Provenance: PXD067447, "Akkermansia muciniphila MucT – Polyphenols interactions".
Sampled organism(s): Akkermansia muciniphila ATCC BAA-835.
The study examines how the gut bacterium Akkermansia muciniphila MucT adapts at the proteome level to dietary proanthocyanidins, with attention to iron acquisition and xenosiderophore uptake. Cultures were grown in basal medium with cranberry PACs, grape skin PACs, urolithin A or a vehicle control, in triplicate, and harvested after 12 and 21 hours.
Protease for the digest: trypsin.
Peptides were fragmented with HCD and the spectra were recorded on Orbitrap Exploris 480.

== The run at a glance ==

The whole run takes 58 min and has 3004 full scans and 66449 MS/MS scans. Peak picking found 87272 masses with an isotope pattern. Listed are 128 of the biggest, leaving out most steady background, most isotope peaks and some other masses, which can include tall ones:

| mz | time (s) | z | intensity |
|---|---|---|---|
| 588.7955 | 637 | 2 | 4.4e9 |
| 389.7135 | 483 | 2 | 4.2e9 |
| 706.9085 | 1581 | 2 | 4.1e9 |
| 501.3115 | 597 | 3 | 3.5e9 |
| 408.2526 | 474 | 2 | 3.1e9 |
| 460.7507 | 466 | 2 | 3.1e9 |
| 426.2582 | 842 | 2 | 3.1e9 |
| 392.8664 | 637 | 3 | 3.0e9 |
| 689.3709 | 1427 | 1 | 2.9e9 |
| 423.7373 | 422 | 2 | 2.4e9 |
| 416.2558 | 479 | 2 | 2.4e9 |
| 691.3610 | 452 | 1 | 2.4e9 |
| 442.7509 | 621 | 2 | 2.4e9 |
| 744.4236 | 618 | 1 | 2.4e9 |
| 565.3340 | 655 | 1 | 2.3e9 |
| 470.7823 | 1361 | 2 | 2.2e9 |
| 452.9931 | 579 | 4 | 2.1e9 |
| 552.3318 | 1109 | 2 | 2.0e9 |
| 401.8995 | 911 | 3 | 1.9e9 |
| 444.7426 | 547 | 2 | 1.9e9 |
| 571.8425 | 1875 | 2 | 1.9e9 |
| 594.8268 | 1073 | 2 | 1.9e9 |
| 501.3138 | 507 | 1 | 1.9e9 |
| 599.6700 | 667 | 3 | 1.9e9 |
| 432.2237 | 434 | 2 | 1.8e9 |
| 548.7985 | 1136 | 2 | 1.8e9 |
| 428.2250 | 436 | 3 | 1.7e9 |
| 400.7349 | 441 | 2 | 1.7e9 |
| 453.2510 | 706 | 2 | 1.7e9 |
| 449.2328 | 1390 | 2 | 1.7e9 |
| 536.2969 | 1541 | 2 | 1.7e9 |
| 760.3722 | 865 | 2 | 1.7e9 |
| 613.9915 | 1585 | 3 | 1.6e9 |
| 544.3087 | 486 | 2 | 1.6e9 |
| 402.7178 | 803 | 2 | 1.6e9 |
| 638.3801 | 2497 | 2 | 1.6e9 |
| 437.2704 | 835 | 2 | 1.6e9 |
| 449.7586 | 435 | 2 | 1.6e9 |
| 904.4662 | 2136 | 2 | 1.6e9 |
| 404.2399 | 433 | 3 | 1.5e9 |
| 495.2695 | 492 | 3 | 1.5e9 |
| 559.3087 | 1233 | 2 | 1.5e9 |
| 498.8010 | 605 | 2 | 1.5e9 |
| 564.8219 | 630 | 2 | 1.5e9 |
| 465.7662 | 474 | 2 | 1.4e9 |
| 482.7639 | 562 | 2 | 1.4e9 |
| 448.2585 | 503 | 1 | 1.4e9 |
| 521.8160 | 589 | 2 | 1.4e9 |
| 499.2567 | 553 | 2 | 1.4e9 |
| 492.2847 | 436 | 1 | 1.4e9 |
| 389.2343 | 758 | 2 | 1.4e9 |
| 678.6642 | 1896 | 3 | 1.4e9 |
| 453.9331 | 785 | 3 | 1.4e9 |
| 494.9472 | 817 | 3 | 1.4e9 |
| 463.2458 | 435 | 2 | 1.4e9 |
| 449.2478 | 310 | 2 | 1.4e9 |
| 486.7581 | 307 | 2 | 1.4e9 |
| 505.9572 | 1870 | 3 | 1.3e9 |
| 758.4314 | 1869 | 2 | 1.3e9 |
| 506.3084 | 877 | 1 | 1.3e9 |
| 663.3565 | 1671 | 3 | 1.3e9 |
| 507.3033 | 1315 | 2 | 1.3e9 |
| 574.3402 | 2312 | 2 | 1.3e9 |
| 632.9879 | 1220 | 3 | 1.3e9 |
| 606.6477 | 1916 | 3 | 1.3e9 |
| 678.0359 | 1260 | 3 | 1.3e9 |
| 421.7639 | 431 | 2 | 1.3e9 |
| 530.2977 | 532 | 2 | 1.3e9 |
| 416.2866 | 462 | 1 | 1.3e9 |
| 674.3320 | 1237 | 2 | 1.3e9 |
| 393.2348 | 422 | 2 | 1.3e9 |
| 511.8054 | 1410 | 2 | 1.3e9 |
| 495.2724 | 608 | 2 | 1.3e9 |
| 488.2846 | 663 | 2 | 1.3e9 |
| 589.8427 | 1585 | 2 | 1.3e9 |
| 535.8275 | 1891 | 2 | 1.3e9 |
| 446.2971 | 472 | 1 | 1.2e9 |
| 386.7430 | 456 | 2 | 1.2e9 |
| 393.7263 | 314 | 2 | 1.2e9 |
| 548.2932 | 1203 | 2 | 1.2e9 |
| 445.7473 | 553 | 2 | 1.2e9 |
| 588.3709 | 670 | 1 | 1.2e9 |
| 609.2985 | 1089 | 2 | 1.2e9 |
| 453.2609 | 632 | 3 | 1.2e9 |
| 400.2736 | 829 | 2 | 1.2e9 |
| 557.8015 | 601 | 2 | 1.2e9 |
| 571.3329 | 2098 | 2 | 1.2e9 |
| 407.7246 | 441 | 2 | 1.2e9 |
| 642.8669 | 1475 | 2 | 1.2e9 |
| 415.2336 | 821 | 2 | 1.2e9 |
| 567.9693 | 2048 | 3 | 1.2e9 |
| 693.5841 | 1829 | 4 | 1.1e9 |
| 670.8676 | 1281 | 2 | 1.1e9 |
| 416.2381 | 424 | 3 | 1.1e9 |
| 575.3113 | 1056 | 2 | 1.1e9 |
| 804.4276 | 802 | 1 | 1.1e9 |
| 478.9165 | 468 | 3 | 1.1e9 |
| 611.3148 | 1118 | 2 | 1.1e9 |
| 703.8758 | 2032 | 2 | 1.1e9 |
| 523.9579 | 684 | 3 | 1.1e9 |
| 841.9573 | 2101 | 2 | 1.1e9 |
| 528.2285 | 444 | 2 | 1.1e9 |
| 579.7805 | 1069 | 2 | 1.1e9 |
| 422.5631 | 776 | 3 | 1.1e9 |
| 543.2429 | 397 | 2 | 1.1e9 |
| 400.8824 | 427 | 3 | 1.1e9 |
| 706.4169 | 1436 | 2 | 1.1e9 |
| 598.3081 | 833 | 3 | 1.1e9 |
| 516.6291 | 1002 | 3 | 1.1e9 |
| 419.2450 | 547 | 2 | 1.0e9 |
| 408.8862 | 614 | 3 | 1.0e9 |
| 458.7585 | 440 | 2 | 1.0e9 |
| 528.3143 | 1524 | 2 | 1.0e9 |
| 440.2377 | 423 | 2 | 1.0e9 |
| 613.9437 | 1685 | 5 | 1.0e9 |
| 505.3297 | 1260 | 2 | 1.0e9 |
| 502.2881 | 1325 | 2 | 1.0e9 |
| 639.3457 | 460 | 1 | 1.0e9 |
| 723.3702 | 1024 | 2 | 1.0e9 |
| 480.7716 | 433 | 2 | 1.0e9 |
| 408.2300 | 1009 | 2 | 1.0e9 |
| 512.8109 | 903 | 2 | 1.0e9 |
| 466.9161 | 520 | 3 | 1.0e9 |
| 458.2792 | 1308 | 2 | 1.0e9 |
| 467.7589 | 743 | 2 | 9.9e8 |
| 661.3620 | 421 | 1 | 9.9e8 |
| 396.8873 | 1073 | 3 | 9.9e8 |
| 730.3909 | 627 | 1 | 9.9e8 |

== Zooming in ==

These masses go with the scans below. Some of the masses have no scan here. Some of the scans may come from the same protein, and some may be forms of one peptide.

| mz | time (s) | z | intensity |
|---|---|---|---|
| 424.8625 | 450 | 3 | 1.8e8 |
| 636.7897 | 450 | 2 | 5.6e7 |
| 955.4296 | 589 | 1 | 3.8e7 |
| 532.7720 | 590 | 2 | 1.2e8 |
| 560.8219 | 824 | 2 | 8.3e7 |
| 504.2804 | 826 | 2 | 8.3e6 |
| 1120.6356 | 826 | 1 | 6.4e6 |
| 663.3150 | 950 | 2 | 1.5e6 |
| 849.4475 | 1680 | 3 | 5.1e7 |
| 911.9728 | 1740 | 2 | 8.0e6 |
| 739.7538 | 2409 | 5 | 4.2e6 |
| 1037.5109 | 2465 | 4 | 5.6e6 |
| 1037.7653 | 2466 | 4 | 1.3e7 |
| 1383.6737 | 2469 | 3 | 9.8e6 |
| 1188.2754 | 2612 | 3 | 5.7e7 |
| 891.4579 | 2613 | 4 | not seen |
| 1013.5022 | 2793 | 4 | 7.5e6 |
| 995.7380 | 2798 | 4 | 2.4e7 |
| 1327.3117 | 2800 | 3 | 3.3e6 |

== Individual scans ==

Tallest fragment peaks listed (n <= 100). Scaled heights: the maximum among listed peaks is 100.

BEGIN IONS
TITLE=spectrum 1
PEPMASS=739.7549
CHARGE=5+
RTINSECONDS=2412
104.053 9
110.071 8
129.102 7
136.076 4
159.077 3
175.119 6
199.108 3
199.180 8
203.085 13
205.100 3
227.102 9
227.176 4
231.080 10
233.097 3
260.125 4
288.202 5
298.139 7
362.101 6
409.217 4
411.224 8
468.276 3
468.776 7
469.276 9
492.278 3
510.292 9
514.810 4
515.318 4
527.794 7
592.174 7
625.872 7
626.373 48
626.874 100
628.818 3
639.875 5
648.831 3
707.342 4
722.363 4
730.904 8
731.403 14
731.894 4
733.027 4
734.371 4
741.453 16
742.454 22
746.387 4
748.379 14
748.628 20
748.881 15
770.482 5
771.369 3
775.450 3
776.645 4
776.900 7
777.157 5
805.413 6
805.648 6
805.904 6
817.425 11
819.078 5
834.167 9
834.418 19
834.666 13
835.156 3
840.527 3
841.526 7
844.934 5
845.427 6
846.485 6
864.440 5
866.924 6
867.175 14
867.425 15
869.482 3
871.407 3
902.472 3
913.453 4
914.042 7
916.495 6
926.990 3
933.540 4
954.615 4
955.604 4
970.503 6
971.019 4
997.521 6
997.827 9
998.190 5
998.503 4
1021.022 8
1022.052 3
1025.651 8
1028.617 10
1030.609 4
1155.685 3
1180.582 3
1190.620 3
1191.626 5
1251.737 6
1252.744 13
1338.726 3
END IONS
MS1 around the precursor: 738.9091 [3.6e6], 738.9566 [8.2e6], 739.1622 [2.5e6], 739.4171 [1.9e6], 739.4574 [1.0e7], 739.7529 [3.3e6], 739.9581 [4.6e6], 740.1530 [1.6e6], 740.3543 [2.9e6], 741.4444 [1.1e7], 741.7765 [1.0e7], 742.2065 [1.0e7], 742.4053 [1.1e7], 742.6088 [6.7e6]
Assignment: (+26)-CTMDDIGSAAIHATVSGNVHFVADSDAHAMDILKR, unlikely, 35%
From: Carboxyl transferase (Amuc_0201, B2UM96), if the peptide is right
Marked peaks: 203.085 -> a(2) | 231.080 -> b(2) | 104.053 -> M immonium | 110.071 -> H immonium | 527.794 -> y(9)²⁺ | 592.174 -> b(5) | 175.119 -> y(1) | 846.485 -> y(7) | 864.440 -> y(24)³⁺ | 844.934 -> y(15)²⁺ | 913.453 -> y(16)²⁺ | 775.450 -> y(6) | 492.278 -> y(8)²⁺ | 628.818 -> y(11)²⁺

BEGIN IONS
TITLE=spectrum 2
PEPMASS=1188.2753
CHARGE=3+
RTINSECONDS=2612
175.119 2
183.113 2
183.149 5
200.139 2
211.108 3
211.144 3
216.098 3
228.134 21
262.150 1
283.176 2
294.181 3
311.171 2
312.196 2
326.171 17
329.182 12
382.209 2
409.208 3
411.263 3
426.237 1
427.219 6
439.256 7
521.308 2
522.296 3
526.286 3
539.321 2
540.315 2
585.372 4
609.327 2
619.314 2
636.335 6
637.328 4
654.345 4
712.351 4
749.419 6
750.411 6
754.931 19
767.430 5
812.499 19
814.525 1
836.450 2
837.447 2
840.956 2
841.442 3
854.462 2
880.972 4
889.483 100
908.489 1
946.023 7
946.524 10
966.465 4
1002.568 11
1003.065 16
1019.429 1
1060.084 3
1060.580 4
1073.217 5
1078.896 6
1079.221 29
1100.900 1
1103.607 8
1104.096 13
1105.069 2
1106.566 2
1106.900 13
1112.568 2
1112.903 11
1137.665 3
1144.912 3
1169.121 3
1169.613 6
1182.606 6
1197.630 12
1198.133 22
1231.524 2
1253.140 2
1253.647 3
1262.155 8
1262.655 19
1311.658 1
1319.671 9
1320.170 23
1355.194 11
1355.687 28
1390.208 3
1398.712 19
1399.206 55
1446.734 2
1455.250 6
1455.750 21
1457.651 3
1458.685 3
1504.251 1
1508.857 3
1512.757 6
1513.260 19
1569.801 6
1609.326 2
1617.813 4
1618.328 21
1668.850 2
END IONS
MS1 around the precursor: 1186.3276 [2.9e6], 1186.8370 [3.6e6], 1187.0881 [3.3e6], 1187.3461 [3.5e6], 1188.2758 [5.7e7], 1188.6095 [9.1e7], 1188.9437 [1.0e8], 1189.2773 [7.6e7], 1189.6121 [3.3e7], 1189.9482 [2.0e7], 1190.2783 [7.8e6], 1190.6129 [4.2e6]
Assignment: LNTPLDLSADEGMSDLIPGDNRTPLDVQPIISR, confident, 99%
From: Carboxyl transferase (Amuc_0201, B2UM96)
Marked peaks: 889.483 -> y(16)²⁺ | 1399.206 -> y(26)²⁺ 13C | 1355.687 -> y(25)²⁺ 13C | 1320.170 -> y(24)²⁺ 13C | 1198.133 -> y(22)²⁺ 13C | 228.134 -> b(2) | 1455.750 -> y(27)²⁺ 13C | 812.499 -> y(7) | 1262.655 -> y(23)²⁺ 13C | 1398.712 -> y(26)²⁺ | 754.931 -> y(13)²⁺ | 1513.260 -> y(28)²⁺ 13C | 326.171 -> int. PLD | 1003.065 -> y(18)²⁺ 13C | 329.182 -> b(3) | 1197.630 -> y(22)²⁺ | 1002.568 -> y(18)²⁺ | 1355.194 -> y(25)²⁺ | 946.524 -> y(17)²⁺ 13C | 1319.671 -> y(24)²⁺ | 1262.155 -> y(23)²⁺ | 1103.607 -> y(20)²⁺ | 946.023 -> y(17)²⁺ | 439.256 -> int. PLDL | 1182.606 -> parent-NH3³⁺ | 749.419 -> b(7)-H2O | 1512.757 -> y(28)²⁺ | 636.335 -> b(6)-H2O | 1455.250 -> y(27)²⁺ | 750.411 -> b(7)-NH3 | 1169.613 -> y(21)²⁺ 13C | 427.219 -> int. TPLD | 183.149 -> int. PL-CO | 767.430 -> b(7) | 1060.580 -> y(19)²⁺ 13C | 637.328 -> b(6)-NH3 | 585.372 -> y(5) | 1617.813 -> y(30)²⁺ | 654.345 -> b(6) | 880.972 -> y(16)-NH3²⁺ | 409.208 -> b(4)-NH3 | 211.144 -> int. PL | 216.098 -> int. NT | 1137.665 -> y(10) | 522.296 -> b(5)-NH3 | 526.286 -> int. PLDLS | 1253.647 -> y(23)-NH3²⁺ | 211.108 -> b(2)-NH3 | 1169.121 -> y(21)²⁺ | 1060.084 -> y(19)²⁺ | 411.263 -> int. PIIS | 1508.857 -> y(13) | 175.119 -> y(1) | 521.308 -> b(5)-H2O | 840.956 -> y(15)²⁺ | 837.447 -> b(8)-NH3 | 836.450 -> b(8)-H2O | 854.462 -> b(8) | 1112.568 -> y(31)³⁺ | 539.321 -> b(5) | 311.171 -> b(3)-H2O | 200.139 -> a(2) | 1446.734 -> y(27)-NH3²⁺ | 1253.140 -> y(23)-H2O²⁺ | 1609.326 -> y(30)-NH3²⁺ | 426.237 -> b(4) | 1504.251 -> y(28)-NH3²⁺ | 262.150 -> y(2)

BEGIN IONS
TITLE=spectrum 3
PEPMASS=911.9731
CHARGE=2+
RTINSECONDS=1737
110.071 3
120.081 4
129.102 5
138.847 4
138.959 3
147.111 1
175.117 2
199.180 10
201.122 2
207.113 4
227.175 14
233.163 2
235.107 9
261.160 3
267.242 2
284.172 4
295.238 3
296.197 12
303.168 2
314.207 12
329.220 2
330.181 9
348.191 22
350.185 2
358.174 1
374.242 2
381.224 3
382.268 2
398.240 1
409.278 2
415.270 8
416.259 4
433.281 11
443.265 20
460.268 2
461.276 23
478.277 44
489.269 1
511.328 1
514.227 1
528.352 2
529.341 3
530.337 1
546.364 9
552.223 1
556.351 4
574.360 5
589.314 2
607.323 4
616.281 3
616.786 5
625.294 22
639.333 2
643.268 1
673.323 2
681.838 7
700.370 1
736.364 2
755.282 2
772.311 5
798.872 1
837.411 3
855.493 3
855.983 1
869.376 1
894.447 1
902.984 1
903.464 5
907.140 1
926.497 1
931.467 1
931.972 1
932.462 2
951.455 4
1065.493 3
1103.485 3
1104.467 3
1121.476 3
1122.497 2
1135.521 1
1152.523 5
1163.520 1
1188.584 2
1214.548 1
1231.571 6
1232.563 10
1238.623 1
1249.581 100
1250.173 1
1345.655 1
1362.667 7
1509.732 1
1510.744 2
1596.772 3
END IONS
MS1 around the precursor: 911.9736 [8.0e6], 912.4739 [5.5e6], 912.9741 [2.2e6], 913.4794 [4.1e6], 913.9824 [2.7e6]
Assignment: LLSFLPSNNTEEPPHK, confident, 99%
From: Carboxyl transferase (Amuc_0201, B2UM96)
Marked peaks: 1249.581 -> y(11) | 478.277 -> y(4) | 461.276 -> b(4) | 625.294 -> y(11)²⁺ | 348.191 -> int. LSF | 443.265 -> b(4)-H2O | 227.175 -> b(2) | 296.197 -> b(3)-H2O | 314.207 -> b(3) | 433.281 -> a(4) | 1232.563 -> y(11)-NH3 | 199.180 -> a(2) | 235.107 -> int. SF | 330.181 -> int. LSF-H2O | 546.364 -> a(5) | 1362.667 -> y(12) | 681.838 -> y(12)²⁺ | 1231.571 -> y(11)-H2O | 1152.523 -> y(10) | 129.102 -> y(1)-H2O | 574.360 -> b(5) | 903.464 -> parent-NH3²⁺ | 616.786 -> y(11)-NH3²⁺ | 207.113 -> int. SF-CO | 607.323 -> y(5) | 120.081 -> F immonium | 556.351 -> b(5)-H2O | 951.455 -> y(8) | 284.172 -> y(2) | 1065.493 -> y(9) | 837.411 -> y(7) | 381.224 -> y(3) | 1596.772 -> y(14) | 616.281 -> y(11)-H2O²⁺ | 110.071 -> H immonium | 261.160 -> int. FL | 589.314 -> y(5)-H2O | 460.268 -> y(4)-H2O | 736.364 -> y(6) | 1510.744 -> y(13) 13C | 201.122 -> int. LS | 673.323 -> y(12)-NH3²⁺ | 233.163 -> int. FL-CO | 643.268 -> int. PSNNTE | 147.111 -> y(1) | 1509.732 -> y(13) | 1345.655 -> b(12) | 514.227 -> int. PSNNT

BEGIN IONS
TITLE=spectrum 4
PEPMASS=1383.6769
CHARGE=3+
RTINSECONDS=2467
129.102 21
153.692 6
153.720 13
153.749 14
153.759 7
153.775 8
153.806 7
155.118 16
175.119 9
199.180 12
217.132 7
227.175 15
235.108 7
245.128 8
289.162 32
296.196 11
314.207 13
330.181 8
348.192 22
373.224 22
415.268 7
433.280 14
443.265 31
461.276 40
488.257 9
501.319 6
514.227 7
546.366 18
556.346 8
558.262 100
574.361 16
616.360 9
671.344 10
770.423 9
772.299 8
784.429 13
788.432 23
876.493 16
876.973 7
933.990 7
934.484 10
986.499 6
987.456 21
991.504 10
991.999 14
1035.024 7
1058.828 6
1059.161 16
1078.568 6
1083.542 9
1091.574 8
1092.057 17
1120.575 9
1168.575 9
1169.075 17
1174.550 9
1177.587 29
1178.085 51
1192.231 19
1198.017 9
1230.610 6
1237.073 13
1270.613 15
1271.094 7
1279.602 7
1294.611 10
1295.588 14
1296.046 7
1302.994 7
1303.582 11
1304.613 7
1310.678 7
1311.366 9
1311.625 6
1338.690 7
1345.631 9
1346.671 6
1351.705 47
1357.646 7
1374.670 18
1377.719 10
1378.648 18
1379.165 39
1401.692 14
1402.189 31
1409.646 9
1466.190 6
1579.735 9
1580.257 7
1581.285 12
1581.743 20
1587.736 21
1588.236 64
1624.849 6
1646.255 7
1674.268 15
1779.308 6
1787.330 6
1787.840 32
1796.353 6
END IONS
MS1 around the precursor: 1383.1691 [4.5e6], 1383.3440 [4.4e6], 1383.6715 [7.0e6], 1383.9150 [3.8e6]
Assignment: LLSFLPSNNTEEPPHKLDTPLDLSADEGMSDLIPGDNR via the M+1 peak, likely, 75% / LLSFLPSNN(deam)TEEPPHKLDTPLDLSADEGMSDLIPGDNR, unlikely, 5%
Either deamidation, or the instrument picked a heavier isotope.
From: Carboxyl transferase (Amuc_0201, B2UM96) (or a close relative)
Marked peaks (best match): 558.262 -> y(5) | 461.276 -> b(4) | 289.162 -> y(2) | 1787.840 -> y(33)²⁺ | 1402.189 -> y(26)²⁺ | 443.265 -> b(4)-H2O | 348.192 -> int. LSF | 546.366 -> a(5) | 574.361 -> b(5) | 227.175 -> b(2) | 1674.268 -> b(31)-NH3²⁺ | 433.280 -> a(4) | 784.429 -> y(7) | 314.207 -> b(3) | 199.180 -> a(2) | 1303.582 -> y(12) | 296.196 -> b(3)-H2O | 671.344 -> y(6) | 175.119 -> y(1) | 1174.550 -> y(11) | 330.181 -> int. LSF-H2O | 556.346 -> b(5)-H2O | 514.227 -> int. PSNNT | 986.499 -> y(9) | 1779.308 -> y(33)-NH3²⁺

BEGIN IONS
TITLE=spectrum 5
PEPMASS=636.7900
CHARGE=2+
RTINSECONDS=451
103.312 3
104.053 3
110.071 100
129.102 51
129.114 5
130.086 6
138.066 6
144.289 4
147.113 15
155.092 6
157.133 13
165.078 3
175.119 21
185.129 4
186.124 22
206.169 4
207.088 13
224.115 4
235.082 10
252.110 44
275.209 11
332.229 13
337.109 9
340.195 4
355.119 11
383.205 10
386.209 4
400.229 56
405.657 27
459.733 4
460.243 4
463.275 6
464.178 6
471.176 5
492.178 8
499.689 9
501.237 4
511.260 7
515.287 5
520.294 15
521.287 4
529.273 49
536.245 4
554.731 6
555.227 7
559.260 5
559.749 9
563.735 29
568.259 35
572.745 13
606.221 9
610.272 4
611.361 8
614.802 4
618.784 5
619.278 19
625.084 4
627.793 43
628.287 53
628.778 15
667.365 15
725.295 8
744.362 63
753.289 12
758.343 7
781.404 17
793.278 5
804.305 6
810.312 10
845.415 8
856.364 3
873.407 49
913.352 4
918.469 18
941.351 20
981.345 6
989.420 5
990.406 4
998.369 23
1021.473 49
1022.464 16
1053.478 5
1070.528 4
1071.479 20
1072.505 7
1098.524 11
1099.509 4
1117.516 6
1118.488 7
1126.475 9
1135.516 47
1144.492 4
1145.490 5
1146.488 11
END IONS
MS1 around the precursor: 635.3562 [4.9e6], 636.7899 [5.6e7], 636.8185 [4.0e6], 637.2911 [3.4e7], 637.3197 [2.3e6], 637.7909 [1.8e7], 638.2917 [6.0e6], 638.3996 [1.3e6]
Assignment: HNCHNFGMGKK, confident, 99%
From: Carboxyl transferase (Amuc_0201, B2UM96)
Marked peaks: 110.071 -> H immonium | 129.102 -> y(1)-H2O | 1021.473 -> y(9) | 1135.516 -> y(10) | 252.110 -> b(2) | 627.793 -> parent-H2O²⁺ | 568.259 -> y(10)²⁺ | 563.735 -> b(10)²⁺ | 405.657 -> b(7)²⁺ | 998.369 -> b(9) | 186.124 -> int. GK | 941.351 -> b(8) | 918.469 -> y(8) | 781.404 -> y(7) | 147.113 -> y(1) | 520.294 -> y(5) | 667.365 -> y(6) | 332.229 -> y(3) | 753.289 -> b(6) | 355.119 -> b(3) | 275.209 -> y(2) | 810.312 -> b(7) | 235.082 -> b(2)-NH3 | 606.221 -> b(5) | 337.109 -> b(3)-H2O | 559.749 -> y(10)-NH3²⁺ | 1126.475 -> b(10) | 499.689 -> b(9)²⁺ | 725.295 -> a(6) | 492.178 -> b(4) | 1118.488 -> y(10)-NH3 | 555.227 -> b(10)-NH3²⁺ | 130.086 -> y(1)-NH3 | 463.275 -> y(4) | 554.731 -> b(10)-H2O²⁺ | 981.345 -> b(9)-NH3 | 471.176 -> b(8)²⁺ | 793.278 -> b(7)-NH3 | 459.733 -> y(8)²⁺ | 913.352 -> a(8) | 224.115 -> a(2) | 104.053 -> M immonium
Looks chimeric with: ALSSRNDEPQR [z=2] - 175.119 -> y(1) | 185.129 -> b(2) | 400.229 -> y(3) | 529.273 -> y(4) | 744.362 -> b(7) | 758.343 -> y(6) | 873.407 -> b(8) | 1098.524 -> b(10)

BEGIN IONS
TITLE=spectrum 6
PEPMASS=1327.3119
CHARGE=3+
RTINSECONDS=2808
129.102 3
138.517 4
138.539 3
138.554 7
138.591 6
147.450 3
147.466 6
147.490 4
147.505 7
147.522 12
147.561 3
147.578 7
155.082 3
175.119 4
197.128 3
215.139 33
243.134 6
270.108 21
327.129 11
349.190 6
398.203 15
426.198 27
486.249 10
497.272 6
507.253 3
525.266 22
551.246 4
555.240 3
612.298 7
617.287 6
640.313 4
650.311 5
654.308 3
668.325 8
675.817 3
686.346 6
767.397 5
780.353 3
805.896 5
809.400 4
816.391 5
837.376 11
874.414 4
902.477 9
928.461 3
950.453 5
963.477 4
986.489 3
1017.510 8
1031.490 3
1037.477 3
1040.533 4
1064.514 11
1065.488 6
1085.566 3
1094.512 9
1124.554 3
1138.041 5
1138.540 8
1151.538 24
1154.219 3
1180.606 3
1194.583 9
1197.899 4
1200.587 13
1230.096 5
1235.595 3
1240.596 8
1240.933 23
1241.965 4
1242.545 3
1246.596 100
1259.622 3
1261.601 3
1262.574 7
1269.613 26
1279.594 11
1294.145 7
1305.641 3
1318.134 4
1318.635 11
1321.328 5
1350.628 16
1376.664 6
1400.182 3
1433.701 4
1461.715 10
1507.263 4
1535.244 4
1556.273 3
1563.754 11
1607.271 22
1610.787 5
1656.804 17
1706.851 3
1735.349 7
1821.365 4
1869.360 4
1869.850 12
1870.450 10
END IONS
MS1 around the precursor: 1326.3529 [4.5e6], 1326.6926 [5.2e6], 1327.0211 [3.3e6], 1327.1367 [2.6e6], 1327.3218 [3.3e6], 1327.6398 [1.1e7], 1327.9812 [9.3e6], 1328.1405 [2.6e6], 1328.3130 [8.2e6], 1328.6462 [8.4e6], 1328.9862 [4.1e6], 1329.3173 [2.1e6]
Assignment: EIPGDGVVSGFGLVDGRPVACAASDFLAQGGSLGYMHAMK, confident, 99%
From: Carboxyl transferase (Amuc_0201, B2UM96)
Marked peaks: 1246.596 -> y(38)³⁺ | 215.139 -> a(2) | 426.198 -> int. PGDGV | 1269.613 -> y(25)²⁺ | 1151.538 -> y(11) | 525.266 -> int. PGDGVV | 1607.271 -> y(32)²⁺ | 270.108 -> int. PGD | 1656.804 -> y(33)²⁺ | 1350.628 -> y(13) | 837.376 -> y(7) | 327.129 -> int. PGDG | 1563.754 -> y(31)²⁺ | 1279.594 -> y(12) | 1461.715 -> y(29)²⁺ | 486.249 -> y(4) | 1094.512 -> y(10) | 668.325 -> b(7) | 1262.574 -> y(12)-NH3 | 617.287 -> y(5) | 349.190 -> y(3) | 243.134 -> b(2) | 1376.664 -> y(27)²⁺ | 650.311 -> b(7)-H2O | 1610.787 -> y(15) | 950.453 -> y(8) | 805.896 -> y(15)²⁺ | 767.397 -> b(8) | 1535.244 -> y(30)²⁺ | 551.246 -> b(6)-H2O | 675.817 -> y(13)²⁺ | 780.353 -> y(6) | 129.102 -> y(1)-H2O

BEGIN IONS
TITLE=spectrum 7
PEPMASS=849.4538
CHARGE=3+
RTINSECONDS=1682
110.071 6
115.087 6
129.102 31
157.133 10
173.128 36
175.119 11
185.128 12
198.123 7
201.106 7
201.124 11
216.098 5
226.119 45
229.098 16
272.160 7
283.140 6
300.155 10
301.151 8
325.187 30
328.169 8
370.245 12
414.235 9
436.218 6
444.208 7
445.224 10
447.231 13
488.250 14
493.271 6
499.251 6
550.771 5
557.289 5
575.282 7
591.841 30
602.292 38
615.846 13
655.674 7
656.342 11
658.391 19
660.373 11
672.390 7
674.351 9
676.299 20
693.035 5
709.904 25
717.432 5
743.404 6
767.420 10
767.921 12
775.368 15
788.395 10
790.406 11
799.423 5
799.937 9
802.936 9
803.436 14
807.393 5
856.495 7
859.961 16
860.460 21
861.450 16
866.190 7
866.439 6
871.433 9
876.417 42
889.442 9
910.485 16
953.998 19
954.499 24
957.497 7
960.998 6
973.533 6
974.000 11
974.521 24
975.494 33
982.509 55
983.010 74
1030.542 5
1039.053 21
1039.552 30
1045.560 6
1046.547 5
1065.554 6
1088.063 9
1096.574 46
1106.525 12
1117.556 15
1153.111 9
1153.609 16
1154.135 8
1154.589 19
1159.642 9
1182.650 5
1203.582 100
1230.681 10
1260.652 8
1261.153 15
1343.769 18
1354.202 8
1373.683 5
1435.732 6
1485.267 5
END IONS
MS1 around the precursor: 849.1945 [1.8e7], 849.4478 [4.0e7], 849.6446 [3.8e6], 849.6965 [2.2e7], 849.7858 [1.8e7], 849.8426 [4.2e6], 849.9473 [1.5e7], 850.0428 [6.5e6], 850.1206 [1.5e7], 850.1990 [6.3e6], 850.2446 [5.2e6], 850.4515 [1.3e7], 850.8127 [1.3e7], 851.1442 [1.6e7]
Assignment: IADAQKYALKAGIPMVTVNDSGGAR, confident, 99%
From: Carboxyl transferase (Amuc_0201, B2UM96)
Marked peaks: 1203.582 -> y(12) | 876.417 -> y(9) | 602.292 -> y(12)²⁺ | 975.494 -> y(10) | 974.521 -> b(9) | 676.299 -> y(7) | 1343.769 -> b(13) | 861.450 -> b(8) | 775.368 -> y(8) | 488.250 -> y(10)²⁺ | 615.846 -> b(12)²⁺ | 447.231 -> y(5) | 185.128 -> b(2) | 370.245 -> int. LKAG | 1106.525 -> y(11) | 175.119 -> y(1) | 790.406 -> b(7) | 1230.681 -> b(12) | 300.155 -> b(3) | 157.133 -> a(2) | 414.235 -> int. VTVN | 328.169 -> int. PMV | 272.160 -> a(3) | 672.390 -> b(13)²⁺ | 957.497 -> b(9)-NH3 | 499.251 -> b(5) | 1373.683 -> y(14)

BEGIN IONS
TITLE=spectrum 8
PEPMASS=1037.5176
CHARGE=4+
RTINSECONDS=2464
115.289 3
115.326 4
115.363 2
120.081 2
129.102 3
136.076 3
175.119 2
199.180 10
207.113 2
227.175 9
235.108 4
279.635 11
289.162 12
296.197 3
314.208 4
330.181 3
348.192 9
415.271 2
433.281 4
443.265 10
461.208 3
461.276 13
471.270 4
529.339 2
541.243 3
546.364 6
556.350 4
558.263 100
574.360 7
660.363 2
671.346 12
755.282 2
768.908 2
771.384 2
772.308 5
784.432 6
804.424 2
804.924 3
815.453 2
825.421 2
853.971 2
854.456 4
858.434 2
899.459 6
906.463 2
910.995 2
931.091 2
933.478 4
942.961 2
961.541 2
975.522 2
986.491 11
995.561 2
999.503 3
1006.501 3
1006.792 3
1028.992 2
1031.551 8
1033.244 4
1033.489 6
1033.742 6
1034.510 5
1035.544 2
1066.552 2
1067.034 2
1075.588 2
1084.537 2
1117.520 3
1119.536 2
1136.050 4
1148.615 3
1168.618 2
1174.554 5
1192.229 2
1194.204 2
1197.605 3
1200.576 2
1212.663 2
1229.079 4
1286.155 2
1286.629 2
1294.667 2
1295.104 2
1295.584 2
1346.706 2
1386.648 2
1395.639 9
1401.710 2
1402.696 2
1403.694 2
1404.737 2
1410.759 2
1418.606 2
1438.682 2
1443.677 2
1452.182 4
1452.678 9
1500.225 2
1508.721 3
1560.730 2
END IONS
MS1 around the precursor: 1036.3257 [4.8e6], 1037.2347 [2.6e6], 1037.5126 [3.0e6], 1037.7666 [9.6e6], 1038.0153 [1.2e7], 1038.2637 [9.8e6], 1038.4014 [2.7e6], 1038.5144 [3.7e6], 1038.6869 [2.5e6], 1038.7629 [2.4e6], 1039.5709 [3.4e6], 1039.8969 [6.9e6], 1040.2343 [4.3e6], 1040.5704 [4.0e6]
Relative to scan 3, this peptide measures about 2324.11 Da heavier. Shared peaks include that scan's b(2), b(3), b(4) and b(5).
Assignment: LLSFLPSNNTEEPPHKLNTPLDLSADEGMSDLIPGDNR, probable, 90%
From: Carboxyl transferase (Amuc_0201, B2UM96)
Marked peaks: 558.263 -> y(5) | 461.276 -> b(4) | 289.162 -> y(2) | 671.346 -> y(6) | 986.491 -> y(9) | 279.635 -> y(5)²⁺ | 199.180 -> a(2) | 443.265 -> b(4)-H2O | 348.192 -> int. LSF | 227.175 -> b(2) | 574.360 -> b(5) | 1033.489 -> parent-NH3⁴⁺ 13C | 1033.742 -> parent-NH3⁴⁺ 13C2 | 899.459 -> y(8) | 546.364 -> a(5) | 784.432 -> y(7) | 1174.554 -> y(11) | 433.281 -> a(4) | 235.108 -> int. SF | 1033.244 -> parent-NH3⁴⁺ | 314.208 -> b(3) | 556.350 -> b(5)-H2O | 296.197 -> b(3)-H2O | 330.181 -> int. LSF-H2O | 541.243 -> y(5)-NH3 | 461.208 -> y(4) | 1117.520 -> y(10) | 120.081 -> F immonium | 175.119 -> y(1) | 207.113 -> int. SF-CO | 1418.606 -> y(13)

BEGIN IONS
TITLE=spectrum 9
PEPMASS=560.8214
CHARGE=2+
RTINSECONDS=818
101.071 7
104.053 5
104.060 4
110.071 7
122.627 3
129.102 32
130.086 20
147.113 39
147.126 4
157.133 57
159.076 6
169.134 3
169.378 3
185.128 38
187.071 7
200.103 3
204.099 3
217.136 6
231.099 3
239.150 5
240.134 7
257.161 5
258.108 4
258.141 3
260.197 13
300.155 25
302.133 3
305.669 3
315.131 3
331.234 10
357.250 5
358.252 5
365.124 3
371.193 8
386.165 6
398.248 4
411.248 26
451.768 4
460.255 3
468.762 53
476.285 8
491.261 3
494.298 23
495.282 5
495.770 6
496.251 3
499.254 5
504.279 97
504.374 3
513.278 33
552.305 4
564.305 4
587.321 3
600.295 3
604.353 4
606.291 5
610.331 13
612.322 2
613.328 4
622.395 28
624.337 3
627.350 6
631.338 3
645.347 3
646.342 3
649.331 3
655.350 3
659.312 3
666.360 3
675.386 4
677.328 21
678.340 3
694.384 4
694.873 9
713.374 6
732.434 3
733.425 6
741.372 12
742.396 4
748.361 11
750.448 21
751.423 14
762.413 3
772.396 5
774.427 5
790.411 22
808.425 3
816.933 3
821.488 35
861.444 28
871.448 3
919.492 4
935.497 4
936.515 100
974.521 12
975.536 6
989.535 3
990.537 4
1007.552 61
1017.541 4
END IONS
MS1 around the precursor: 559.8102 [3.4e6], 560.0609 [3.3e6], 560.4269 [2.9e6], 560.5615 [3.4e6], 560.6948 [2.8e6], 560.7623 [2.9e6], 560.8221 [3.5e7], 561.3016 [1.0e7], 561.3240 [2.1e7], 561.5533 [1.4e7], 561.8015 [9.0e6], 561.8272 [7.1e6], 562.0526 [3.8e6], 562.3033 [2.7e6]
Compared with scan 7, this peptide measures about 1425.71 Da lighter. The peaks in common include that scan's b(2), b(3), b(5), b(7), b(8) and b(9).
Assignment: IADAQKYALK, confident, 99%
From: Carboxyl transferase (Amuc_0201, B2UM96)
Marked peaks: 936.515 -> y(8) | 504.279 -> y(9)²⁺ | 1007.552 -> y(9) | 157.133 -> a(2) | 468.762 -> y(8)²⁺ | 147.113 -> y(1) | 185.128 -> b(2) | 821.488 -> y(7) | 129.102 -> y(1)-H2O | 861.444 -> b(8) | 622.395 -> y(5) | 411.248 -> y(7)²⁺ | 300.155 -> b(3) | 494.298 -> y(4) | 790.411 -> b(7) | 750.448 -> y(6) | 130.086 -> y(1)-NH3 | 260.197 -> y(2) | 974.521 -> b(9) | 331.234 -> y(3) | 476.285 -> y(4)-H2O | 371.193 -> b(4) | 187.071 -> int. AD | 101.071 -> Q immonium | 733.425 -> y(6)-NH3 | 386.165 -> int. ADAQ | 159.076 -> int. AD-CO | 627.350 -> b(6) | 495.770 -> y(9)-NH3²⁺ | 499.254 -> b(5) | 772.396 -> b(7)-H2O | 257.161 -> int. QK | 552.305 -> parent-NH3²⁺ | 258.108 -> int. ADA | 919.492 -> y(8)-NH3 | 990.537 -> y(9)-H2O 13C | 762.413 -> a(7) | 315.131 -> int. DAQ | 989.535 -> y(9)-H2O | 491.261 -> int. AQKY | 200.103 -> int. AQ

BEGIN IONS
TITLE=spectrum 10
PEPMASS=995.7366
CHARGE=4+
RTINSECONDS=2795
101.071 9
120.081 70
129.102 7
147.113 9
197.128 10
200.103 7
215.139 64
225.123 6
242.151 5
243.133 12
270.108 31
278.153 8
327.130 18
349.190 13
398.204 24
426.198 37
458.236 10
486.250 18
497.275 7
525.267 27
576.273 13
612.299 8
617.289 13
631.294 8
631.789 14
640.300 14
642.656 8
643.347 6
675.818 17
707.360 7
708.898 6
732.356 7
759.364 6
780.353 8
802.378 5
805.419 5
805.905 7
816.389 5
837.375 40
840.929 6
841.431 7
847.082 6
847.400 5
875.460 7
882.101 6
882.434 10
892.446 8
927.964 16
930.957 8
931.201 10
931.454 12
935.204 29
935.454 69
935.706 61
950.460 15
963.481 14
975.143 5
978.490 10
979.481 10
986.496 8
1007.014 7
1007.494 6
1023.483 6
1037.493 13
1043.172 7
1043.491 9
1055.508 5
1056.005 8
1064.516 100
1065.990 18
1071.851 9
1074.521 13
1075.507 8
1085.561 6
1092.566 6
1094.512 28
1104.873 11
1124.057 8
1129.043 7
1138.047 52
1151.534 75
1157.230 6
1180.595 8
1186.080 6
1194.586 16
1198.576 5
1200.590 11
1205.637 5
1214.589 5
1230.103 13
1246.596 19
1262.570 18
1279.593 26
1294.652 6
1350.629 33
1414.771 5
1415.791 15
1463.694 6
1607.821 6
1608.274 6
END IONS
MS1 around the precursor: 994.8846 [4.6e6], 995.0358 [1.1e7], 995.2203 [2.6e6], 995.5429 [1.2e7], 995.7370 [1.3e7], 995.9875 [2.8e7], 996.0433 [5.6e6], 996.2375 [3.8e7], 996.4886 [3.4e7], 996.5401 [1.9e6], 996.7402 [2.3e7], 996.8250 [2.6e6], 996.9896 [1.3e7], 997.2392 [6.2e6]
Same neutral mass as scan 6, at another charge and at about the same time. Shared peaks include scan 6's y(7), y(8), y(10), y(11), y(12), y(13), y(13)²⁺ and y(38)³⁺.
Assignment: EIPGDGVVSGFGLVDGRPVACAASDFLAQGGSLGYMHAMK, probable, 90%
From: Carboxyl transferase (Amuc_0201, B2UM96)
Marked peaks: 1151.534 -> y(11) | 120.081 -> F immonium | 935.454 -> y(38)⁴⁺ 13C | 215.139 -> a(2) | 935.706 -> y(38)⁴⁺ 13C2 | 837.375 -> y(7) | 426.198 -> int. PGDGV | 1350.629 -> y(13) | 270.108 -> int. PGD | 935.204 -> y(38)⁴⁺ | 1094.512 -> y(10) | 525.267 -> int. PGDGVV | 1279.593 -> y(12) | 1246.596 -> y(38)³⁺ | 327.130 -> int. PGDG | 486.250 -> y(4) | 1262.570 -> y(12)-NH3 | 675.818 -> y(13)²⁺ | 950.460 -> y(8) | 631.789 -> y(12)-NH3²⁺ | 640.300 -> y(12)²⁺ | 576.273 -> y(11)²⁺ | 1037.493 -> y(9) | 617.289 -> y(5) | 349.190 -> y(3) | 243.133 -> b(2) | 1104.873 -> y(33)³⁺ | 101.071 -> Q immonium | 1071.851 -> y(32)³⁺ | 147.113 -> y(1) | 631.294 -> y(12)-H2O²⁺ | 780.353 -> y(6) | 278.153 -> y(2) | 129.102 -> y(1)-H2O | 732.356 -> y(14)²⁺ | 225.123 -> b(2)-H2O

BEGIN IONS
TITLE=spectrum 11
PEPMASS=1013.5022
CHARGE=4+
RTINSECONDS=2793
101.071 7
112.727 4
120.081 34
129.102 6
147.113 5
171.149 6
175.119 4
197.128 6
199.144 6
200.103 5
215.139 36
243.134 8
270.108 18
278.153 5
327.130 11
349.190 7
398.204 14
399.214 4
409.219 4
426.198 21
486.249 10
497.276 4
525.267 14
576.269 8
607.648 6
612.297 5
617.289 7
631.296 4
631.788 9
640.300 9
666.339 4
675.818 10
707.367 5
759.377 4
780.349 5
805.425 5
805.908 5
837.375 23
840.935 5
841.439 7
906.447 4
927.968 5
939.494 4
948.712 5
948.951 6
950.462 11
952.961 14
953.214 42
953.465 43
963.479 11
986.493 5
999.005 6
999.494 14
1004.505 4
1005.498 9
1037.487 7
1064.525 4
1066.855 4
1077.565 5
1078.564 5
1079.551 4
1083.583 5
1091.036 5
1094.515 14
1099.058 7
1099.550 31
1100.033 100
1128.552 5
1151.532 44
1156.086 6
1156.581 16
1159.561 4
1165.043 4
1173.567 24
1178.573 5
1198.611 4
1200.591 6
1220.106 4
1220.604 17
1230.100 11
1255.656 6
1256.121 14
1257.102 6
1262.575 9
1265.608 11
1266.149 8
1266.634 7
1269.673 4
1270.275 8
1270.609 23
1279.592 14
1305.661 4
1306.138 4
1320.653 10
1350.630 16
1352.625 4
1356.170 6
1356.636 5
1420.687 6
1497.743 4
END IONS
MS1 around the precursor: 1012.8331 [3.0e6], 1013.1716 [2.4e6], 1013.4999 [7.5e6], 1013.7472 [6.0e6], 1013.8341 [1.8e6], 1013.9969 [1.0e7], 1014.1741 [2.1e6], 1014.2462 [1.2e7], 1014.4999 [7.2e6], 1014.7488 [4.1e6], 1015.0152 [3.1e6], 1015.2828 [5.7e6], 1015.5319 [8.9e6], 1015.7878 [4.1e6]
Assignment: EIPGDGVVSGFGLVDGRPVAC(pam)AASDFLAQGGSLGYMHAMK, unlikely, 25%
From: Carboxyl transferase (Amuc_0201, B2UM96), if the peptide is right
Marked peaks: 1151.532 -> y(11) | 953.465 -> y(38)⁴⁺ 13C2 | 953.214 -> y(38)⁴⁺ 13C | 215.139 -> a(2) | 120.081 -> F immonium | 837.375 -> y(7) | 1270.609 -> y(38)³⁺ 13C | 426.198 -> int. PGDGV | 270.108 -> int. PGD | 1350.630 -> y(13) | 1279.592 -> y(12) | 525.267 -> int. PGDGVV | 952.961 -> y(38)⁴⁺ | 1094.515 -> y(10) | 327.130 -> int. PGDG | 950.462 -> y(8) | 486.249 -> y(4) | 675.818 -> y(13)²⁺ | 631.788 -> y(12)-NH3²⁺ | 1262.575 -> y(12)-NH3 | 640.300 -> y(12)²⁺ | 243.134 -> b(2) | 576.269 -> y(11)²⁺ | 1270.275 -> y(38)³⁺ | 617.289 -> y(5) | 349.190 -> y(3) | 1037.487 -> y(9) | 101.071 -> Q immonium | 129.102 -> y(1)-H2O | 1128.552 -> y(33)³⁺ | 147.113 -> y(1) | 780.349 -> y(6) | 278.153 -> y(2) | 631.296 -> y(12)-H2O²⁺

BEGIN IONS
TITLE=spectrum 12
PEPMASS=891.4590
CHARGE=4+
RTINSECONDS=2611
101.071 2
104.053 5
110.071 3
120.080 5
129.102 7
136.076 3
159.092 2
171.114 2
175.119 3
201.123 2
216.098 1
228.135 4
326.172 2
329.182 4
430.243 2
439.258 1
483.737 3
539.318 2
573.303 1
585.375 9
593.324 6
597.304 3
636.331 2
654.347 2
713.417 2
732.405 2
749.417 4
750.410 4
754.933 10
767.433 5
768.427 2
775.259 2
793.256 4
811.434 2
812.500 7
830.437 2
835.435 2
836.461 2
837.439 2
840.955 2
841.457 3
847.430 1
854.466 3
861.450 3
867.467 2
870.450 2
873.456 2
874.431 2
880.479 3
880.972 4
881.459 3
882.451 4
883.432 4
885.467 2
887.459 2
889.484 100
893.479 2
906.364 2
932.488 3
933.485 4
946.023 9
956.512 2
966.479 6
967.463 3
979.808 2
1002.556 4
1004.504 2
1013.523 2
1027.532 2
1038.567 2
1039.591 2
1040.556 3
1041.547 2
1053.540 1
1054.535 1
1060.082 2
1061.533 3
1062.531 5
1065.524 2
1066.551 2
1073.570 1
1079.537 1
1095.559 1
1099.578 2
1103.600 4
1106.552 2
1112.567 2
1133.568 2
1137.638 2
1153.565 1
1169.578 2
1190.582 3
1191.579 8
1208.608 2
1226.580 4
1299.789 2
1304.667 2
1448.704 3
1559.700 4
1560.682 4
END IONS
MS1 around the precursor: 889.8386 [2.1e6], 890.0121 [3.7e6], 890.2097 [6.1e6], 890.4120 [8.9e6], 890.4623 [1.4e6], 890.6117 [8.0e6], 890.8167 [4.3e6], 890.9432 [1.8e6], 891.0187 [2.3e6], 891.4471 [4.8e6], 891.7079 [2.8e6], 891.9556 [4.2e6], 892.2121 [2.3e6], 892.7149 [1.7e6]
The same neutral mass as scan 2, in a different charge state and at about the same time. Recurring here: that scan's y(13)²⁺, y(15)²⁺, y(16)²⁺, y(17)²⁺, y(18)²⁺, y(19)²⁺, y(20)²⁺ and y(31)³⁺.
Assignment: LNTPLDLSADEGMSDLIPGDNRTPLDVQPIISR, confident, 99%
From: Carboxyl transferase (Amuc_0201, B2UM96)
Marked peaks: 889.484 -> y(16)²⁺ | 754.933 -> y(13)²⁺ | 585.375 -> y(5) | 946.023 -> y(17)²⁺ | 812.500 -> y(7) | 593.324 -> y(16)³⁺ | 767.433 -> b(7) | 104.053 -> M immonium | 1103.600 -> y(20)²⁺ | 749.417 -> b(7)-H2O | 1559.700 -> b(15) | 228.135 -> b(2) | 880.972 -> y(16)-NH3²⁺ | 750.410 -> b(7)-NH3 | 1002.556 -> y(18)²⁺ | 1226.580 -> b(12) | 329.182 -> b(3) | 880.479 -> y(16)-H2O²⁺ | 841.457 -> y(15)²⁺ 13C | 175.119 -> y(1) | 854.466 -> b(8) | 654.347 -> b(6) | 1060.082 -> y(19)²⁺ | 840.955 -> y(15)²⁺ | 101.071 -> Q immonium | 837.439 -> b(8)-NH3 | 1169.578 -> b(11) | 326.172 -> int. PLD | 1112.567 -> y(31)³⁺ | 201.123 -> int. LS | 836.461 -> b(8)-H2O | 636.331 -> b(6)-H2O | 539.318 -> b(5) | 439.258 -> int. PLDL | 216.098 -> int. NT

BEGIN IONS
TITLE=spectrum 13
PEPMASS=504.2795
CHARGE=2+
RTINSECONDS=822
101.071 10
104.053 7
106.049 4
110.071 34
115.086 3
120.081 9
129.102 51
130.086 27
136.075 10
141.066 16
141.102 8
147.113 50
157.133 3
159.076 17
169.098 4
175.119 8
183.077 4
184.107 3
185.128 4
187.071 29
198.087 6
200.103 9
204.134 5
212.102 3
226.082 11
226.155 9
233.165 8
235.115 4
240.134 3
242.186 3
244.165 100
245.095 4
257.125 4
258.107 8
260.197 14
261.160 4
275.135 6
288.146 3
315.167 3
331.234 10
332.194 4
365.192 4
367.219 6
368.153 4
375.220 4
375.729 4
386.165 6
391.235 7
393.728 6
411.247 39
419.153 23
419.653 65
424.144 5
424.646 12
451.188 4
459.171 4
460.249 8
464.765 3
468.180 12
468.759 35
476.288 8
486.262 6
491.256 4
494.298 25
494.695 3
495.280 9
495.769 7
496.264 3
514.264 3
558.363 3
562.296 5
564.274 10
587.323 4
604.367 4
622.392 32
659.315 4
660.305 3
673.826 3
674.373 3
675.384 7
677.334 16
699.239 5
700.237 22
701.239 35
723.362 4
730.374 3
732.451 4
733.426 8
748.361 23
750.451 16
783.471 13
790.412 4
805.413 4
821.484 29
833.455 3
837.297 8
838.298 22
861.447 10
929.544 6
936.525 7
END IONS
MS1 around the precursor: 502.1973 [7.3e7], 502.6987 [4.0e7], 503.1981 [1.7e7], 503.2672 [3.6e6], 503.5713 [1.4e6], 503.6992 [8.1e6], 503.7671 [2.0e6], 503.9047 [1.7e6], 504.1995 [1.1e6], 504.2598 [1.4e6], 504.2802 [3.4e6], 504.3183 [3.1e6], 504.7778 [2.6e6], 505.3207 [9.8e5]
Compared with scan 9, this peptide measures about 113.08 Da lighter. Shared peaks include scan 9's y(3), y(4), y(5), y(6), y(7), y(7)²⁺, y(8) and y(8)²⁺. Shifted by that mass: scan 9's b(3) to 187.071 (b(2) here), b(4) to 258.107 (b(3) here), b(5) to 386.165 (b(4) here), b(6) to 514.264 (b(5) here), b(7) to 677.334 (b(6) here).
Assignment: ADAQKYALK, confident, 99%
From: Carboxyl transferase (Amuc_0201, B2UM96)
Marked peaks: 129.102 -> y(1)-H2O | 147.113 -> y(1) | 411.247 -> y(7)²⁺ | 468.759 -> y(8)²⁺ | 622.392 -> y(5) | 821.484 -> y(7) | 187.071 -> b(2) | 130.086 -> y(1)-NH3 | 494.298 -> y(4) | 748.361 -> b(7) | 159.076 -> a(2) | 750.451 -> y(6) | 677.334 -> b(6) | 260.197 -> y(2) | 136.075 -> Y immonium | 101.071 -> Q immonium | 331.234 -> y(3) | 861.447 -> b(8) | 495.280 -> parent-H2O²⁺ | 733.426 -> y(6)-NH3 | 476.288 -> y(4)-H2O | 460.249 -> y(8)-NH3²⁺ | 258.107 -> b(3) | 936.525 -> y(8) | 495.769 -> parent-NH3²⁺ | 367.219 -> y(6)-NH3²⁺ | 386.165 -> b(4) | 659.315 -> b(6)-H2O | 375.729 -> y(6)²⁺ | 368.153 -> b(4)-H2O | 660.305 -> b(6)-NH3 | 514.264 -> b(5) | 242.186 -> y(2)-H2O | 833.455 -> a(8)

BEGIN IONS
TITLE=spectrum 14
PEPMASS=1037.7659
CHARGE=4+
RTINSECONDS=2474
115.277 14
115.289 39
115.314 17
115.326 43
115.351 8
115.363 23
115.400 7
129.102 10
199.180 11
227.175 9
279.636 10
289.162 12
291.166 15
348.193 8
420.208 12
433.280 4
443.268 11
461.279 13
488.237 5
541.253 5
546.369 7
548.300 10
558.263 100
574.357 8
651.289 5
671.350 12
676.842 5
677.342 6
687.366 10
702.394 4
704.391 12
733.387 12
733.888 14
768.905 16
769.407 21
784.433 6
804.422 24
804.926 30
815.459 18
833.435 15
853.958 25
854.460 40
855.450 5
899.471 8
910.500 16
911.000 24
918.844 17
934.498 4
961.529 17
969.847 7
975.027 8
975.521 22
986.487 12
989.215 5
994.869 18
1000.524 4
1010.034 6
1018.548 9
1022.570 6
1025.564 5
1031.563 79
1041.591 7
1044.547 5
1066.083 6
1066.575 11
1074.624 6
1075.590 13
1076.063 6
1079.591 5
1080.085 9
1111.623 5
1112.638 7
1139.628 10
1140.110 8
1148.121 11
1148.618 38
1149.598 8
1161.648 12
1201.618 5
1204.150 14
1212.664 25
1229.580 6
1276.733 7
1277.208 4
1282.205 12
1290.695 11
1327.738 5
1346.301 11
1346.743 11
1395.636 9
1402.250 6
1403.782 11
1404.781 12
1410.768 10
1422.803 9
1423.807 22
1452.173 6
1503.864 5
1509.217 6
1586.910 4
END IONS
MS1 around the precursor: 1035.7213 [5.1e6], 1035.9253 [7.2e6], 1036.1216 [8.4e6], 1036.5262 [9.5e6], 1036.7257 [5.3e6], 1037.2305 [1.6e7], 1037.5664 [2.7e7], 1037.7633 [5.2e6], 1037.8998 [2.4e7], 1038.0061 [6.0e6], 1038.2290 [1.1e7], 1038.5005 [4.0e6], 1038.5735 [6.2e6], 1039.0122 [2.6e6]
Assignment: LLSFLPSNNTEEPPHKLDTPLDLSADEGMSDLIPGDNR, possible, 40% / LLSFLPSNNTEEPPHKLNTPLDLSADEGMSDLIPGDNR via the M+1 peak, unlikely, 15%
The evidence is split between these peptides.
From: Carboxyl transferase (Amuc_0201, B2UM96) (or a close relative), if the peptide is right
Marked peaks (best match): 558.263 -> y(5) | 461.279 -> b(4) | 289.162 -> y(2) | 671.350 -> y(6) | 986.487 -> y(9) | 199.180 -> a(2) | 443.268 -> b(4)-H2O | 279.636 -> y(5)²⁺ | 227.175 -> b(2) | 574.357 -> b(5) | 899.471 -> y(8) | 546.369 -> a(5) | 784.433 -> y(7) | 855.450 -> b(8)-NH3 | 433.280 -> a(4)

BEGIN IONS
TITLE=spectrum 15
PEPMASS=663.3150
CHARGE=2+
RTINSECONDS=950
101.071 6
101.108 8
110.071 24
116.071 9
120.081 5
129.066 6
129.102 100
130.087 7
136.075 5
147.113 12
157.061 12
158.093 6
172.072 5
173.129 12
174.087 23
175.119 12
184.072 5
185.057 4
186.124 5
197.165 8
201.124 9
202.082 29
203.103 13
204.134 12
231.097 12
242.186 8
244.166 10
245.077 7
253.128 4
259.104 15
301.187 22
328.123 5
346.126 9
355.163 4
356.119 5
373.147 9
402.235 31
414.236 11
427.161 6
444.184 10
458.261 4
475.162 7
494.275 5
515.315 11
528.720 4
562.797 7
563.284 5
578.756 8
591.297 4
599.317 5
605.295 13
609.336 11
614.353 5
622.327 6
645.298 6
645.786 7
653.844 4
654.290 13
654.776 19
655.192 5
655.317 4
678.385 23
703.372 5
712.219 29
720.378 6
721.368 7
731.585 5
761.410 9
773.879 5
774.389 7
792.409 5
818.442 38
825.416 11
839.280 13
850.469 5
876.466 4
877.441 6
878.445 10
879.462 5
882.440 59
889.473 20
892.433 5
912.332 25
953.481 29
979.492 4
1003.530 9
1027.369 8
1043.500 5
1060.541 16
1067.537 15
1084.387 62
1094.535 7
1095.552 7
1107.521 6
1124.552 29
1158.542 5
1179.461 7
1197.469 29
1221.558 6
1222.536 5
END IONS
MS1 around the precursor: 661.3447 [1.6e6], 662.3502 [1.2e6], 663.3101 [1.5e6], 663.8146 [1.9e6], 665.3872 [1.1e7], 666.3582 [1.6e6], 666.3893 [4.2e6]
Assignment: NSGNAGM(ox)YITGPK, confident, 99%
From: Carboxyl transferase (Amuc_0201, B2UM96)
Marked peaks: 129.102 -> y(1)-H2O | 882.440 -> y(8) | 818.442 -> y(8)-CH4SO | 402.235 -> y(4) | 202.082 -> b(2) | 953.481 -> y(9) | 1124.552 -> y(11) | 678.385 -> y(6) | 174.087 -> a(2) | 301.187 -> y(3) | 889.473 -> y(9)-CH4SO | 1060.541 -> y(11)-CH4SO | 259.104 -> b(3) | 147.113 -> y(1) | 515.315 -> y(5) | 825.416 -> y(7) | 444.184 -> b(5) | 244.166 -> y(2) | 373.147 -> b(4) | 101.108 -> K immonium | 130.087 -> y(1)-NH3 | 427.161 -> b(5)-NH3 | 1107.521 -> y(11)-NH3 | 136.075 -> Y immonium | 356.119 -> b(4)-NH3 | 184.072 -> b(2)-H2O | 185.057 -> b(2)-NH3

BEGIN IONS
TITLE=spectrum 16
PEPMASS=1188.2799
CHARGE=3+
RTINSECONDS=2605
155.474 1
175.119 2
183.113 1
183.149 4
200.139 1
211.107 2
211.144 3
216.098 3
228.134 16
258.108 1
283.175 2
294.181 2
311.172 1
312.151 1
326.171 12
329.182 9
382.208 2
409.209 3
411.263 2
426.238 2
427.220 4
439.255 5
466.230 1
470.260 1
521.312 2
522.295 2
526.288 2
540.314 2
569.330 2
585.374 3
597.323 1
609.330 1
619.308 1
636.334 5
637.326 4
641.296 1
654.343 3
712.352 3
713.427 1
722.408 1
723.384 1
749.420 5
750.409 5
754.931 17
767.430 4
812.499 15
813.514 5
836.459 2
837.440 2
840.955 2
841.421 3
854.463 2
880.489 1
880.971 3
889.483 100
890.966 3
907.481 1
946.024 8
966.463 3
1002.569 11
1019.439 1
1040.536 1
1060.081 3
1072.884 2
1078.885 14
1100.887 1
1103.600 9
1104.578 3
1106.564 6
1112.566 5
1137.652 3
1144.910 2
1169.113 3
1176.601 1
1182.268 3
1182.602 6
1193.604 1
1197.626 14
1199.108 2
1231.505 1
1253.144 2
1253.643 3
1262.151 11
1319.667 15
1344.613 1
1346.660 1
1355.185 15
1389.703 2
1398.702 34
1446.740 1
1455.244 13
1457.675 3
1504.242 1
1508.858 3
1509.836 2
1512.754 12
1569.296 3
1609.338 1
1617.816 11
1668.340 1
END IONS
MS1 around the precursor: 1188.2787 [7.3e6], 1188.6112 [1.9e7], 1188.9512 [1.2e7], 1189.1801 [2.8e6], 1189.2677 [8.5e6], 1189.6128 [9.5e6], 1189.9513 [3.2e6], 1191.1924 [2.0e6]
Same neutral mass as scan 12, at another charge and at about the same time. Recurring here: scan 12's y(13)²⁺, y(15)²⁺, y(16)²⁺, y(17)²⁺, y(18)²⁺, y(19)²⁺, y(20)²⁺ and y(31)³⁺.
Assignment: LNTPLDLSADEGMSDLIPGDNRTPLDVQPIISR, confident, 99%
From: Carboxyl transferase (Amuc_0201, B2UM96)
Marked peaks: 889.483 -> y(16)²⁺ | 1398.702 -> y(26)²⁺ | 754.931 -> y(13)²⁺ | 228.134 -> b(2) | 1355.185 -> y(25)²⁺ | 812.499 -> y(7) | 1319.667 -> y(24)²⁺ | 1197.626 -> y(22)²⁺ | 1078.885 -> y(30)³⁺ | 1455.244 -> y(27)²⁺ | 1512.754 -> y(28)²⁺ | 326.171 -> int. PLD | 1002.569 -> y(18)²⁺ | 1617.816 -> y(30)²⁺ | 1262.151 -> y(23)²⁺ | 329.182 -> b(3) | 1103.600 -> y(20)²⁺ | 946.024 -> y(17)²⁺ | 1182.602 -> parent-NH3³⁺ | 636.334 -> b(6)-H2O | 1112.566 -> y(31)³⁺ | 439.255 -> int. PLDL | 749.420 -> b(7)-H2O | 750.409 -> b(7)-NH3 | 427.220 -> int. TPLD | 767.430 -> b(7) | 637.326 -> b(6)-NH3 | 183.149 -> int. PL-CO | 1060.081 -> y(19)²⁺ | 654.343 -> b(6) | 585.374 -> y(5) | 1169.113 -> y(21)²⁺ | 880.971 -> y(16)-NH3²⁺ | 1569.296 -> y(29)²⁺ | 1253.643 -> y(23)-NH3²⁺ | 1137.652 -> y(10) | 1508.858 -> y(13) | 409.209 -> b(4)-NH3 | 216.098 -> int. NT | 211.144 -> int. PL | 1182.268 -> parent-H2O³⁺ | 522.295 -> b(5)-NH3 | 411.263 -> int. PIIS | 526.288 -> int. PLDLS | 840.955 -> y(15)²⁺ | 211.107 -> b(2)-NH3 | 1389.703 -> y(26)-H2O²⁺ | 175.119 -> y(1) | 1253.144 -> y(23)-H2O²⁺ | 837.440 -> b(8)-NH3 | 521.312 -> b(5)-H2O | 569.330 -> y(10)²⁺ | 836.459 -> b(8)-H2O | 426.238 -> b(4) | 854.463 -> b(8) | 880.489 -> y(16)-H2O²⁺ | 1446.740 -> y(27)-NH3²⁺ | 200.139 -> a(2) | 1504.242 -> y(28)-NH3²⁺ | 597.323 -> int. PLDLSA | 1668.340 -> y(31)²⁺ | 312.151 -> b(3)-NH3 | 1040.536 -> b(10) | 311.172 -> b(3)-H2O | 1346.660 -> y(25)-NH3²⁺ | 907.481 -> b(9)-H2O | 713.427 -> y(6)

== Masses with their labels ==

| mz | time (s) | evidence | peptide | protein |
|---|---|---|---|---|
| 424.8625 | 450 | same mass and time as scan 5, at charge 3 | HNCHNFGMGKK | Carboxyl transferase (B2UM96) |
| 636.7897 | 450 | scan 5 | HNCHNFGMGKK | Carboxyl transferase (B2UM96) |
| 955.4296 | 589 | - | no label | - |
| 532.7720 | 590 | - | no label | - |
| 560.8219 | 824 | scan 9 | IADAQKYALK | Carboxyl transferase (B2UM96) |
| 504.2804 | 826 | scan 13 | ADAQKYALK | Carboxyl transferase (B2UM96) |
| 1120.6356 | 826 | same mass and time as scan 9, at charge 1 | IADAQKYALK | Carboxyl transferase (B2UM96) |
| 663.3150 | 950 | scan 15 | NSGNAGM(ox)YITGPK | Carboxyl transferase (B2UM96) |
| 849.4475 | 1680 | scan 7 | IADAQKYALKAGIPMVTVNDSGGAR | Carboxyl transferase (B2UM96) |
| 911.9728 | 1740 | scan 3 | LLSFLPSNNTEEPPHK | Carboxyl transferase (B2UM96) |
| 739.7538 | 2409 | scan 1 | (+26)-CTMDDIGSAAIHATVSGNVHFVADSDAHAMDILKR (only a guess) | Carboxyl transferase (B2UM96), if the peptide is right |
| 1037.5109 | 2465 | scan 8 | LLSFLPSNNTEEPPHKLNTPLDLSADEGMSDLIPGDNR | Carboxyl transferase (B2UM96) |
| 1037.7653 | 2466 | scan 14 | LLSFLPSNNTEEPPHKLDTPLDLSADEGMSDLIPGDNR (only a guess) | Carboxyl transferase (B2UM96) (or a close relative), if the peptide is right |
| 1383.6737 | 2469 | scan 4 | LLSFLPSNNTEEPPHKLDTPLDLSADEGMSDLIPGDNR via the M+1 peak (uncertain) | Carboxyl transferase (B2UM96) (or a close relative) |
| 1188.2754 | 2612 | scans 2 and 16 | LNTPLDLSADEGMSDLIPGDNRTPLDVQPIISR | Carboxyl transferase (B2UM96) |
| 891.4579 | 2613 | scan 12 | LNTPLDLSADEGMSDLIPGDNRTPLDVQPIISR | Carboxyl transferase (B2UM96) |
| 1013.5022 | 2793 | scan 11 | EIPGDGVVSGFGLVDGRPVAC(pam)AASDFLAQGGSLGYMHAMK (only a guess) | Carboxyl transferase (B2UM96), if the peptide is right |
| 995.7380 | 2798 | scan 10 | EIPGDGVVSGFGLVDGRPVACAASDFLAQGGSLGYMHAMK | Carboxyl transferase (B2UM96) |
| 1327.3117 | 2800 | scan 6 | EIPGDGVVSGFGLVDGRPVACAASDFLAQGGSLGYMHAMK | Carboxyl transferase (B2UM96) |

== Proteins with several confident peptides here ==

- Scans 2, 3, 4, 5, 6, 7, 8, 9, 10, 12, 13, 15 and 16: 10 peptides of Carboxyl transferase (Amuc_0201, B2UM96). These scans cover residues 60-135, 188-200 and 245-293 of its 521 residues. 1 of the peptides could also come from a close relative. Scans 1, 11 and 14 may belong here too.